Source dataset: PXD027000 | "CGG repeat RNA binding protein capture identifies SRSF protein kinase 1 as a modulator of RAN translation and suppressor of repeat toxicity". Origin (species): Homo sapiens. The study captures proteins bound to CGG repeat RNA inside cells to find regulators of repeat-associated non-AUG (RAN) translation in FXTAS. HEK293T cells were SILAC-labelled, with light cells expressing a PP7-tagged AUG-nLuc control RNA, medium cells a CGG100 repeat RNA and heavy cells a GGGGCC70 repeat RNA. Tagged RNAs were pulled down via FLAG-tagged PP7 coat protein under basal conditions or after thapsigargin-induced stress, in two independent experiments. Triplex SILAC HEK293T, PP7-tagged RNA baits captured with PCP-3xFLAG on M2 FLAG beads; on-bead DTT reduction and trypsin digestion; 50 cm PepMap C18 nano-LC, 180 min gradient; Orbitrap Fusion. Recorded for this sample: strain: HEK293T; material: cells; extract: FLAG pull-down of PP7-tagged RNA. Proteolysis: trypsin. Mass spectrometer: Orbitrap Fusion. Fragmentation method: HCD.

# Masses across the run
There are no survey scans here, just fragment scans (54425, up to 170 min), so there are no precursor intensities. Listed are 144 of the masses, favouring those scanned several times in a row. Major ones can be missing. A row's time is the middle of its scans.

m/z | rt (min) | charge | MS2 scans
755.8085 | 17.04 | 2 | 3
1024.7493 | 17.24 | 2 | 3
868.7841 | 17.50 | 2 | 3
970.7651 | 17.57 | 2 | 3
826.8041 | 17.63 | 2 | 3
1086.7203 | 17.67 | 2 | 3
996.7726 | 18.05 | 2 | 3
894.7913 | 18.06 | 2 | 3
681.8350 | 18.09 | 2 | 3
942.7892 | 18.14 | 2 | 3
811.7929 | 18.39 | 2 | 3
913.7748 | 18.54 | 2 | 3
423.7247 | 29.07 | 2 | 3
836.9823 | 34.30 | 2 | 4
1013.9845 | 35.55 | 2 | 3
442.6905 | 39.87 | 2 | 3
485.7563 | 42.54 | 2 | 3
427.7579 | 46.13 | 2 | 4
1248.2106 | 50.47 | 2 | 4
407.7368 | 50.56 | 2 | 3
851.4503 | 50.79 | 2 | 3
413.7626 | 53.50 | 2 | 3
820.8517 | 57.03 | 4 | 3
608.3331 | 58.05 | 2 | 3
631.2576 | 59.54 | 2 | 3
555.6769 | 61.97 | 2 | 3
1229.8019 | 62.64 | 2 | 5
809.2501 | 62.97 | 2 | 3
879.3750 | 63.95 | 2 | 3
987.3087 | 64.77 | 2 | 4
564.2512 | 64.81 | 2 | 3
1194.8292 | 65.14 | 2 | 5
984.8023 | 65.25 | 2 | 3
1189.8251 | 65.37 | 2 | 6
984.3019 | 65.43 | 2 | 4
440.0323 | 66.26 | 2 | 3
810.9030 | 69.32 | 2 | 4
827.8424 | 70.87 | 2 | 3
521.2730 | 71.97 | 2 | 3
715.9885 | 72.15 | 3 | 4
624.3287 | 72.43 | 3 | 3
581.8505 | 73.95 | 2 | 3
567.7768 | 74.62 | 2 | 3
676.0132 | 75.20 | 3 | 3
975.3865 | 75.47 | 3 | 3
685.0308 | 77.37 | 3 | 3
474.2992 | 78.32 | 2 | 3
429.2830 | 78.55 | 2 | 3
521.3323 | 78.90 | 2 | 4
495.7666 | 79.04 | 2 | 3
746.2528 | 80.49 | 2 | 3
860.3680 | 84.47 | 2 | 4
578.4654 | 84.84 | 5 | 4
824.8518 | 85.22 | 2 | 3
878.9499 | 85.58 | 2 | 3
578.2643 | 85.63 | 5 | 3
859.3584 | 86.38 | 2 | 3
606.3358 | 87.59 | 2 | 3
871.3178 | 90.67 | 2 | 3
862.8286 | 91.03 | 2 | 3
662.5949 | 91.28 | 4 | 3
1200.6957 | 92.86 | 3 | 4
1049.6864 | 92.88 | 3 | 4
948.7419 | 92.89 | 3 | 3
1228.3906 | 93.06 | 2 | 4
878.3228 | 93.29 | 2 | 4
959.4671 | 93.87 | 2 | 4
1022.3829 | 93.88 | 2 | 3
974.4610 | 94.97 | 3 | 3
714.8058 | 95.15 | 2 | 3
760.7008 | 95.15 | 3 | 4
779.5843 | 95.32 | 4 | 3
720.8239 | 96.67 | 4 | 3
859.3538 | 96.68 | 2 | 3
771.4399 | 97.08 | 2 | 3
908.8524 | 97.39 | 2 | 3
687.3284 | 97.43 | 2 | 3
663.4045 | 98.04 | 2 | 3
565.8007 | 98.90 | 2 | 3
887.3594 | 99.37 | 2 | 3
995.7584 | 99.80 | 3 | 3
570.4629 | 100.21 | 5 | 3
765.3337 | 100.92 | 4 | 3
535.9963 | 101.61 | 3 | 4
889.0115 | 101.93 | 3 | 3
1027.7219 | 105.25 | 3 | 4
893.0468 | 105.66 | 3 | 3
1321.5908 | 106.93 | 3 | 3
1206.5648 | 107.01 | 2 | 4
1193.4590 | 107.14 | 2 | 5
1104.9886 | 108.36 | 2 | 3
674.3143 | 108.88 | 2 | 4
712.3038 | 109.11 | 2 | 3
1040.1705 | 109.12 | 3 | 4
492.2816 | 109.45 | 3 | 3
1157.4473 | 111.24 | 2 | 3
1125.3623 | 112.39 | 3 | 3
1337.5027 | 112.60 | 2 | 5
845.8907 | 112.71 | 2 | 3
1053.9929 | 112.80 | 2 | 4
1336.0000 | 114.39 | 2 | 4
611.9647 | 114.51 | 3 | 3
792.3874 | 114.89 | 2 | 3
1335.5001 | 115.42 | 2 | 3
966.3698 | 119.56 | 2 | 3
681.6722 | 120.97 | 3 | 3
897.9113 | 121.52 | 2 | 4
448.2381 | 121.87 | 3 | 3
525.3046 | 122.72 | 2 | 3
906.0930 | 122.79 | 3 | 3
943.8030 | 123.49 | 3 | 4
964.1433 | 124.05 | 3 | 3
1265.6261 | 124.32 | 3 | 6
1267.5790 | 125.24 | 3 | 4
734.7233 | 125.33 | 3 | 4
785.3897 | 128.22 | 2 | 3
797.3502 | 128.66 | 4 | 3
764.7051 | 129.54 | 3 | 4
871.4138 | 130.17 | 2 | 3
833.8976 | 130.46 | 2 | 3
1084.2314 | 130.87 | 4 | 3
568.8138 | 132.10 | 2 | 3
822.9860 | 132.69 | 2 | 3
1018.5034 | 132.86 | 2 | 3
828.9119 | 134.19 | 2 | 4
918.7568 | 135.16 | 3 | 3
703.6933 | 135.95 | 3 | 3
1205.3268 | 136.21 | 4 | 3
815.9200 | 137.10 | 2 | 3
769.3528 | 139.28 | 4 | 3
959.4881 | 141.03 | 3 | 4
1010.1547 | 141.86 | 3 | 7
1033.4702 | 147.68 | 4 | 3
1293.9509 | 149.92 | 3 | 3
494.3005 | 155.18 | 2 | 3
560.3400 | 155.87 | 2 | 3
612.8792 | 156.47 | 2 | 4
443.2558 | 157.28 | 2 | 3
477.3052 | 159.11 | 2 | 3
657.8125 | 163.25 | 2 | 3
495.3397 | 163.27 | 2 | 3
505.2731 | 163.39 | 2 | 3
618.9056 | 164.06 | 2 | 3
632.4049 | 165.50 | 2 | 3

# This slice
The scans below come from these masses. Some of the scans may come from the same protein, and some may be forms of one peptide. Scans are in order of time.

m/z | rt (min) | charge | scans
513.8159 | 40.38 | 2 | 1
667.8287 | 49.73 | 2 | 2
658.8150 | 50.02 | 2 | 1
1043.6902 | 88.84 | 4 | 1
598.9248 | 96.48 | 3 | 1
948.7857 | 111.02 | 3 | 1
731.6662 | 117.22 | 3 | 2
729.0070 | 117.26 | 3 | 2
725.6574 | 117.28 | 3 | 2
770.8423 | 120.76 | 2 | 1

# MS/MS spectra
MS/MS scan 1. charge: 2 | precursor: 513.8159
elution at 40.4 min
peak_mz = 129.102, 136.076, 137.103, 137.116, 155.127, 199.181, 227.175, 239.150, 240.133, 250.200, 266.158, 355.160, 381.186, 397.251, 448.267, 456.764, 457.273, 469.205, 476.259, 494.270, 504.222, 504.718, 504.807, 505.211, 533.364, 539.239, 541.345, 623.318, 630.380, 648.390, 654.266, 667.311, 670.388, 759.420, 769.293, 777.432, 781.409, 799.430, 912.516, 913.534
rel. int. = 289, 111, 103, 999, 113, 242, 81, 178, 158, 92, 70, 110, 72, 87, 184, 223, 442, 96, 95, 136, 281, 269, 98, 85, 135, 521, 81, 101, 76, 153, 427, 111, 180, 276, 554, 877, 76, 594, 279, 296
Candidates, best first:
  LK(+8)EDK(+8)LEK(+8), confident, 99%
From: Protein LSM14 homolog A (LSM14A, Q8ND56) (or a close relative)
Assignments: y1-H2O = 137.116 | y6 = 777.432 | y7 2+ = 457.273 | y7 = 913.534 | y6-H2O = 759.420 | y7-H2O 2+ = 448.267 | y5 = 648.390 | b4 = 494.270 | y4 = 533.364 | y1 = 155.127 | precursor-H2O 2+ = 504.807 | b4-H2O = 476.259 | b2 = 250.200 | y3 = 397.251 | b5 = 630.380 | int K(+8)ED = 381.186 | y2-H2O = 266.158

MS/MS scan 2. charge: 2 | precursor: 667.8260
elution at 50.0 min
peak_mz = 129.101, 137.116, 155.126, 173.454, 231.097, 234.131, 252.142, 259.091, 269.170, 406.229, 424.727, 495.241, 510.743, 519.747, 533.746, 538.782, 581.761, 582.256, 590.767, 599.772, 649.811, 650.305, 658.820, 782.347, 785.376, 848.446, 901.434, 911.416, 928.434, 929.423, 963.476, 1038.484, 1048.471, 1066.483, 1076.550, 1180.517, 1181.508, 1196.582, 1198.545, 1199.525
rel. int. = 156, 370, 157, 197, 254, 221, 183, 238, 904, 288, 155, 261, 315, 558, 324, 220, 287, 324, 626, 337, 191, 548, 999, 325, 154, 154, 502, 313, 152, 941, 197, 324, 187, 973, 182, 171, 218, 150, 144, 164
Candidates, best first:
  EEIDR(+10)EFHNK(+8), confident, 99%
From: Protein LSM14 homolog A (LSM14A, Q8ND56)
Assignments: precursor-H2O 2+ = 658.820 | b8 = 1066.483 | b7 = 929.423 | y2 = 269.170 | b9 2+ = 590.767 | y1-H2O = 137.116 | b6 = 782.347 | b8 2+ = 533.746 | a8 = 1038.484 | b9-NH3 2+ = 582.256 | b7-H2O = 911.416 | y3 = 406.229 | b9-H2O 2+ = 581.761 | a2 = 231.097 | b2 = 259.091 | y8 2+ = 538.782 | y7 = 963.476 | b8-H2O = 1048.471 | y2-NH3 = 252.142 | y8 = 1076.550 | b9 = 1180.517 | y1 = 155.126 | y6 2+ = 424.727 | y6 = 848.446

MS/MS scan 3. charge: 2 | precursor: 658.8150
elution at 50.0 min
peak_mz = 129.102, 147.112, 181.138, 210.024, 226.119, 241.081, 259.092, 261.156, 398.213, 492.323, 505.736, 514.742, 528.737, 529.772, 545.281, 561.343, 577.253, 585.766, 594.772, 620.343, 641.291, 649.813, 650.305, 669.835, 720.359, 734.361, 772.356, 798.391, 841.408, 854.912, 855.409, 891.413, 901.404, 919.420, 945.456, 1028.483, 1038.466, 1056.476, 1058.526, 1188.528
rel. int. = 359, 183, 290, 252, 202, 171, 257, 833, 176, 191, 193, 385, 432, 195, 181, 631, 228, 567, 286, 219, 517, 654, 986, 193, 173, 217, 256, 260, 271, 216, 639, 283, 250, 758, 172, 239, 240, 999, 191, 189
Against scan 2, this peptide measures about 18.02 Da lighter. The peaks in common include that scan's b2. Shifted by that mass, divided by the ion's charge: that scan's y7 to 945.456, y8 to 1058.526, y8 2+ to 529.772.
Candidates, best first:
  EEIDREFHNK, confident, 99%
From: Protein LSM14 homolog A (LSM14A, Q8ND56)
Assignments: b8 = 1056.476 | precursor-NH3 2+ = 650.305 | y2 = 261.156 | b7 = 919.420 | precursor-H2O 2+ = 649.813 | b9 2+ = 585.766 | b8 2+ = 528.737 | y1-H2O = 129.102 | b2 = 259.092 | b6 = 772.356 | b7-H2O = 901.404 | b8-H2O = 1038.466 | a8 = 1028.483 | b9-NH3 2+ = 577.253 | y8 2+ = 529.772 | y8 = 1058.526 | y1 = 147.112 | y4 = 545.281 | y3 = 398.213 | y7 = 945.456 | b2-H2O = 241.081

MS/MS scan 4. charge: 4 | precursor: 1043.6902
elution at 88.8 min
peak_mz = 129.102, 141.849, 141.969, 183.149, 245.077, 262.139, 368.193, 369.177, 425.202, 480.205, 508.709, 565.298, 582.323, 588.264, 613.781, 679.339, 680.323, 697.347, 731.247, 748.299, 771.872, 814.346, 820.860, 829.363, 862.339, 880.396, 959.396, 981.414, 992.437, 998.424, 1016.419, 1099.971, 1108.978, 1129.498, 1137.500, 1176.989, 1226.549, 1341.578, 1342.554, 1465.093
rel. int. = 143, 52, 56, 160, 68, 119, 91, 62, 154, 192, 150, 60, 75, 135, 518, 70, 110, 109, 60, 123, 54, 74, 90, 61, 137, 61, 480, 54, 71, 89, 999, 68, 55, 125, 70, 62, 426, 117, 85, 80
Candidates, best first:
  QEKPVN(deam)GEDKGDSGVDTQNSEGNADEEDPLGPNC(cam)YYDK, probable, 85%
From: Protein LSM14 homolog A (LSM14A, Q8ND56)
Assignments: y8 = 1016.419 | y10 2+ = 613.781 | y7 = 959.396 | y10 = 1226.549 | y7 2+ = 480.205 | y3 = 425.202 | y8 2+ = 508.709 | y1-H2O = 129.102 | y6 = 862.339 | y4 = 588.264 | y9 = 1129.498 | y5 = 748.299 | y2 = 262.139 | y11 = 1341.578 | b6-NH3 = 680.323 | b6 = 697.347 | b3-H2O = 368.193 | b9 = 998.424 | b37 3+ = 1342.554 | b28-NH3 2+ = 1465.093 | b5 = 582.323 | b6-H2O = 679.339 | b21-NH3 2+ = 1099.971 | int ED = 245.077 | b3-NH3 = 369.177 | b5-NH3 = 565.298 | b9-NH3 = 981.414

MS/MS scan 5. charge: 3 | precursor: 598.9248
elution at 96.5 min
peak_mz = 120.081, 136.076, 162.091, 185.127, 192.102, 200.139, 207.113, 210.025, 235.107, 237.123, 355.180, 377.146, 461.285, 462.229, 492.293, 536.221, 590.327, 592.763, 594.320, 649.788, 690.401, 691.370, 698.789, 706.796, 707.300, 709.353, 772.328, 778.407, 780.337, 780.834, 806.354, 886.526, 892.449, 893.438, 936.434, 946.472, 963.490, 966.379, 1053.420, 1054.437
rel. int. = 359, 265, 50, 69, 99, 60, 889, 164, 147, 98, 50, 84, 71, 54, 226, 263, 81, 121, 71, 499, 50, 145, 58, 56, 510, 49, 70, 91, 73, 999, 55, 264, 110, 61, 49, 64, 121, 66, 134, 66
Candidates, best first:
  SFFDNISC(cam)DDNR(+10)ER(+10), confident, 99%
From: Protein LSM14 homolog A (LSM14A, Q8ND56)
Assignments: y12 2+ = 780.834 | a2 = 207.113 | y11 2+ = 707.300 | y10 2+ = 649.788 | imm. F = 120.081 | y8 2+ = 536.221 | b2 = 235.107 | y8-H2O = 1053.420 | y9 2+ = 592.763 | int FDN = 377.146 | y4 = 594.320 | y12-NH3 2+ = 772.328 | y1 = 185.127 | y11-NH3 2+ = 698.789 | y6-H2O = 806.354 | y5 2+ = 355.180 | y5 = 709.353

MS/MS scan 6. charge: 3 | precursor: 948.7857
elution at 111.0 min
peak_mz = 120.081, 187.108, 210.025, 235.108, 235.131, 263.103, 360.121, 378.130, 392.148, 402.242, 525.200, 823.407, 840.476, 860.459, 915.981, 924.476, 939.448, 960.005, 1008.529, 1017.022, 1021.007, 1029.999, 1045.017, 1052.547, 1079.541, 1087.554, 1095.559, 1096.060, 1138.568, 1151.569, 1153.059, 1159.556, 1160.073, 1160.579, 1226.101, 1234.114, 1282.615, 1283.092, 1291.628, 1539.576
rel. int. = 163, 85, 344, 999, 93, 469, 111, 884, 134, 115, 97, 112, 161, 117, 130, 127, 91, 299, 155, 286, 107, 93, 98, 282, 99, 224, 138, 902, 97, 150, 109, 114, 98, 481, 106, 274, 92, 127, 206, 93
Candidates, best first:
  DFDFESANAQFNK(+4)EEIDR(+6)EFHNK(+4), confident, 99%
From: Protein LSM14 homolog A (LSM14A, Q8ND56)
Assignments: a2 = 235.108 | y18 2+ = 1096.060 | b3 = 378.130 | y19 2+ = 1160.579 | b2 = 263.103 | y15 2+ = 960.005 | y16 2+ = 1017.022 | y17 2+ = 1052.547 | y20 2+ = 1234.114 | y18-NH3 2+ = 1087.554 | y21 2+ = 1291.628 | imm. F = 120.081 | y6 = 840.476 | y19-H2O 2+ = 1151.569 | int DFE = 392.148 | y14-NH3 2+ = 915.981 | y14 2+ = 924.476 | y13 2+ = 860.459 | y3 = 402.242 | b3-H2O = 360.121 | b4 = 525.200 | y21-H2O 2+ = 1282.615

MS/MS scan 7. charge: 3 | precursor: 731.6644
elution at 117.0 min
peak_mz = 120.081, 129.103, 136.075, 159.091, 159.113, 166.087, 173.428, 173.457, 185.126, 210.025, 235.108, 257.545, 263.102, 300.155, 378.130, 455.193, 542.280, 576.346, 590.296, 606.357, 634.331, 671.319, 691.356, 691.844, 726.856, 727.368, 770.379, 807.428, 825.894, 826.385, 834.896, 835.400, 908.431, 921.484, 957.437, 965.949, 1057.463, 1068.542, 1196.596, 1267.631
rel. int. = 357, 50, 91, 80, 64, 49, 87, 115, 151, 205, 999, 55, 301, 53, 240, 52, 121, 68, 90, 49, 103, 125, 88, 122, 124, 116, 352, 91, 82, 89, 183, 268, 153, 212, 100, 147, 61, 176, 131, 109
Compared with scan 6, the neutral mass is about 651.36 Da lighter. The peaks in common include scan 6's b2 and b3. Moved by the same mass, divided by the ion's charge: scan 6's y15 2+ to 634.331 (y10 2+ here), y16 2+ to 691.356 (y11 2+ here), y17 2+ to 726.856 (y12 2+ here), y18 2+ to 770.379 (y13 2+ here), y19 2+ to 834.896 (y14 2+ here).
Candidates, best first:
  DFDFESANAQFNK(+8)EEIDR(+10), confident, 99%
From: Protein LSM14 homolog A (LSM14A, Q8ND56)
Assignments: a2 = 235.108 | imm. F = 120.081 | y13 2+ = 770.379 | b2 = 263.102 | y14 2+ isotope = 835.400 | b3 = 378.130 | y7 = 921.484 | y14 2+ = 834.896 | y8 = 1068.542 | y15 2+ = 908.431 | y1 = 185.126 | y16 2+ = 965.949 | y9 = 1196.596 | y5 = 671.319 | y12 2+ = 726.856 | y4 = 542.280 | y10 = 1267.631 | y10 2+ = 634.331 | y16-NH3 2+ = 957.437 | y6 = 807.428 | y9-NH3 2+ = 590.296 | y14-NH3 2+ = 826.385 | y11 2+ = 691.356 | y14-H2O 2+ = 825.894 | y2 = 300.155

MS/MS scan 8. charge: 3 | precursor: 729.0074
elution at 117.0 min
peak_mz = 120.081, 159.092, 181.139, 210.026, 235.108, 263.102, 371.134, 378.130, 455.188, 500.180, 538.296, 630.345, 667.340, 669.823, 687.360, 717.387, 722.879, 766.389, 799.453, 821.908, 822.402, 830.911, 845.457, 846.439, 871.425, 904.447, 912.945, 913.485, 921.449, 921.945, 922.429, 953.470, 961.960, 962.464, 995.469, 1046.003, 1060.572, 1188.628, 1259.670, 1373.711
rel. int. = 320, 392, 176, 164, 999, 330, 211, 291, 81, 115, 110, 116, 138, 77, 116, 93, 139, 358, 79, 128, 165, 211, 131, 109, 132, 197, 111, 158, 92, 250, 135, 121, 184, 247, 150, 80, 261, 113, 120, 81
Compared with scan 6, this peptide measures about 659.33 Da lighter. The peaks in common include scan 6's b2 and b3. Shifted by that mass, divided by the ion's charge: that scan's y6 to 181.139 (y1 here), y15 2+ to 630.345 (y10 2+ here), y16 2+ to 687.360 (y11 2+ here), y17 2+ to 722.879 (y12 2+ here), y18 2+ to 766.389 (y13 2+ here).
Candidates, best first:
  DFDFESANAQFNK(+4)EEIDR(+6), confident, 99%
From: Protein LSM14 homolog A (LSM14A, Q8ND56)
Assignments: a2 = 235.108 | y13 2+ = 766.389 | b2 = 263.102 | imm. F = 120.081 | b3 = 378.130 | y8 = 1060.572 | y16 2+ isotope = 962.464 | y14 2+ = 830.911 | y15 2+ = 904.447 | y16 2+ = 961.960 | y1 = 181.139 | y14-NH3 2+ = 822.402 | y7 = 913.485 | y12 2+ = 722.879 | y5 = 667.340 | y14-H2O 2+ = 821.908 | y10 = 1259.670 | y10 2+ = 630.345 | y11 2+ = 687.360 | y9 = 1188.628 | y4 = 538.296 | y11 = 1373.711 | y6 = 799.453

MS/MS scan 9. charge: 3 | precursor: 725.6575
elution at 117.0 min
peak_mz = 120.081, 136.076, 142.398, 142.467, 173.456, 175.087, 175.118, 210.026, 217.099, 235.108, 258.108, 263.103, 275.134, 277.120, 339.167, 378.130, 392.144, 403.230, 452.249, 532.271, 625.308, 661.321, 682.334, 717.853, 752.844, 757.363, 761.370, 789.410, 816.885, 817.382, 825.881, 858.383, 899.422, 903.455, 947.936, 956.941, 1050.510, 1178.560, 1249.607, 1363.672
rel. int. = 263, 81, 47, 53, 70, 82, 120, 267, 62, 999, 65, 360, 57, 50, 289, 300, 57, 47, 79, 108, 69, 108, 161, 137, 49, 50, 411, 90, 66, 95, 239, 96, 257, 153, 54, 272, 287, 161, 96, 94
Against scan 8, this peptide measures about 10.05 Da lighter. The peaks in common include scan 8's b2 and b3. Moved by the same mass: that scan's y6 to 789.410, y7 to 903.455, y8 to 1050.510, y9 to 1178.560, y10 to 1249.607.
Candidates, best first:
  DFDFESANAQFNKEEIDR, confident, 99%
From: Protein LSM14 homolog A (LSM14A, Q8ND56)
Assignments: a2 = 235.108 | y13 2+ = 761.370 | b2 = 263.103 | b3 = 378.130 | y8 = 1050.510 | y16 2+ = 956.941 | imm. F = 120.081 | y15 2+ = 899.422 | y14 2+ = 825.881 | y11 2+ = 682.334 | y9 = 1178.560 | y7 = 903.455 | y12 2+ = 717.853 | y1 = 175.118 | y4 = 532.271 | y5 = 661.321 | y10 = 1249.607 | y14-NH3 2+ = 817.382 | y11 = 1363.672 | y6 = 789.410 | y10 2+ = 625.308 | y14-H2O 2+ = 816.885 | int DFE = 392.144 | y16-H2O 2+ = 947.936 | int FE = 277.120 | y13-NH3 2+ = 752.844 | y3 = 403.230

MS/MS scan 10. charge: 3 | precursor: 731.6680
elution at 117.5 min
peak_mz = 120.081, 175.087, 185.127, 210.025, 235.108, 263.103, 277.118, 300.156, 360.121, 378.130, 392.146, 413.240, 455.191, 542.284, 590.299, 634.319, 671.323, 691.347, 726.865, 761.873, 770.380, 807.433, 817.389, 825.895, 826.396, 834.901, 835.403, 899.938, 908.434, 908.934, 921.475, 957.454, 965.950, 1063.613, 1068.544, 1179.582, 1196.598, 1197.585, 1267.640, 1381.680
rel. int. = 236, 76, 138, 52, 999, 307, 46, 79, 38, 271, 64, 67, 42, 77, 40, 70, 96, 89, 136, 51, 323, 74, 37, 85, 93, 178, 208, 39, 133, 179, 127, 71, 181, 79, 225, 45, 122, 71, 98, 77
The same precursor as scan 7. Recurring here: scan 7's y10, y10 2+, y11 2+, y12 2+, y13 2+, y14 2+, y15 2+ and y16 2+.
Candidates, best first:
  DFDFESANAQFNK(+8)EEIDR(+10), confident, 99%
From: Protein LSM14 homolog A (LSM14A, Q8ND56)
Assignments: a2 = 235.108 | y13 2+ = 770.380 | b2 = 263.103 | b3 = 378.130 | imm. F = 120.081 | y8 = 1068.544 | y14 2+ isotope = 835.403 | y16 2+ = 965.950 | y15 2+ isotope = 908.934 | y14 2+ = 834.901 | y1 = 185.127 | y12 2+ = 726.865 | y15 2+ = 908.434 | y7 = 921.475 | y9 = 1196.598 | y10 = 1267.640 | y5 = 671.323 | y14-NH3 2+ = 826.396 | y11 2+ = 691.347 | y14-H2O 2+ = 825.895 | y2 = 300.156 | y4 = 542.284 | y11 = 1381.680 | y6 = 807.433 | y10 2+ = 634.319 | y3 = 413.240 | int DFE = 392.146 | y13-NH3 2+ = 761.873 | int FE = 277.118 | y9-NH3 = 1179.582 | b3-H2O = 360.121

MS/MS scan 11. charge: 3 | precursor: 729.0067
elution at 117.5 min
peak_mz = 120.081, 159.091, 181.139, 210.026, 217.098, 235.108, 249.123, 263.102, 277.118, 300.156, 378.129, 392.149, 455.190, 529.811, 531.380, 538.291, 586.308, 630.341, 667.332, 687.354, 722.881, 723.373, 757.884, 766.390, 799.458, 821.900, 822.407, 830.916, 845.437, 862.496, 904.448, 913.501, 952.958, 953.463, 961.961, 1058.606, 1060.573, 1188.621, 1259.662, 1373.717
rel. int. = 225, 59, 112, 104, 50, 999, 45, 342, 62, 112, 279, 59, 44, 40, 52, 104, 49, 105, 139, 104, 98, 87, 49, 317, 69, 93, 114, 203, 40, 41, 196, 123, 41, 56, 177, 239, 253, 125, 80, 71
The same precursor as scan 8. The peaks in common include scan 8's y10 2+, y11, y11 2+, y12 2+, y13 2+, y14 2+, y15 2+ and y16 2+.
Candidates, best first:
  DFDFESANAQFNK(+4)EEIDR(+6), confident, 99%
From: Protein LSM14 homolog A (LSM14A, Q8ND56)
Assignments: a2 = 235.108 | b2 = 263.102 | y13 2+ = 766.390 | b3 = 378.129 | y8 = 1060.573 | imm. F = 120.081 | y14 2+ = 830.916 | y15 2+ = 904.448 | y16 2+ = 961.961 | y5 = 667.332 | y9 = 1188.621 | y7 = 913.501 | y14-NH3 2+ = 822.407 | y1 = 181.139 | y10 2+ = 630.341 | y11 2+ = 687.354 | y4 = 538.291 | y12 2+ = 722.881 | y14-H2O 2+ = 821.900 | y10 = 1259.662 | y11 = 1373.717 | y6 = 799.458 | int FE = 277.118 | y16-NH3 2+ = 953.463 | y9-NH3 2+ = 586.308 | y13-NH3 2+ = 757.884 | int FE-CO = 249.123 | y16-H2O 2+ = 952.958

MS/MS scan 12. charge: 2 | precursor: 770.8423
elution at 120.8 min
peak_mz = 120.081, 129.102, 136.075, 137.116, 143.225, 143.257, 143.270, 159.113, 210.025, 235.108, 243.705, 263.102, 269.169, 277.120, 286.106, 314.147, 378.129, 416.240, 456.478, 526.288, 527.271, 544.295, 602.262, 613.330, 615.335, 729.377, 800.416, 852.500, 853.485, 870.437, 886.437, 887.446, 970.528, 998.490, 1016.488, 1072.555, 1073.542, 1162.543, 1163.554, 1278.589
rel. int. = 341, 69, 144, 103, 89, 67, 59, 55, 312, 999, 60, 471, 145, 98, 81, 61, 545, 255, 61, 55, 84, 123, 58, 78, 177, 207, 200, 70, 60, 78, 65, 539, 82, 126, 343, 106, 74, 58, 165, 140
Compared with scan 9, this peptide measures about 634.28 Da lighter. Shared peaks include that scan's b2 and b3. Shifted by that mass: scan 9's y7 to 269.169 (y2 here), y8 to 416.240 (y3 here), y10 to 615.335 (y5 here), y11 to 729.377 (y6 here).
Candidates, best first:
  DFDFESANAQFNK(+8), confident, 99%
From: Protein LSM14 homolog A (LSM14A, Q8ND56)
Assignments: a2 = 235.108 | b3 = 378.129 | y8 = 887.446 | b2 = 263.102 | y9 = 1016.488 | imm. F = 120.081 | y3 = 416.240 | y6 = 729.377 | y7 = 800.416 | y5 = 615.335 | y10 = 1163.554 | y2 = 269.169 | y11 = 1278.589 | y9-H2O = 998.490 | y4 = 544.295 | y1-H2O = 137.116 | int FE = 277.120 | y4-NH3 = 527.271 | int NAQ = 314.147 | y4-H2O = 526.288

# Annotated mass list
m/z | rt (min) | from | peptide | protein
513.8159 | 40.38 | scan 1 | LK(+8)EDK(+8)LEK(+8) | LSM14A (or a close relative)
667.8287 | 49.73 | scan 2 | EEIDR(+10)EFHNK(+8) | LSM14A
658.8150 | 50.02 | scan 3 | EEIDREFHNK | LSM14A
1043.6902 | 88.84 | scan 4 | QEKPVN(deam)GEDKGDSGVDTQNSEGNADEEDPLGPNC(cam)YYDK | LSM14A
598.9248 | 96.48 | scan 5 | SFFDNISC(cam)DDNR(+10)ER(+10) | LSM14A
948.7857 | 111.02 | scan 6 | DFDFESANAQFNK(+4)EEIDR(+6)EFHNK(+4) | LSM14A
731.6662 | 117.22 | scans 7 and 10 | DFDFESANAQFNK(+8)EEIDR(+10) | LSM14A
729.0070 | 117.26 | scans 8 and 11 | DFDFESANAQFNK(+4)EEIDR(+6) | LSM14A
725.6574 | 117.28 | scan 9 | DFDFESANAQFNKEEIDR | LSM14A
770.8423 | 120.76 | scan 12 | DFDFESANAQFNK(+8) | LSM14A

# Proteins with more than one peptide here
- Scans 1, 2, 3, 4, 5, 6, 7, 8, 9, 10, 11 and 12: 7 peptides of Protein LSM14 homolog A (LSM14A, Q8ND56). These scans cover residues 295-317, 320-365 and 368-381 of its 463 residues. 1 of the peptides could also come from a close relative.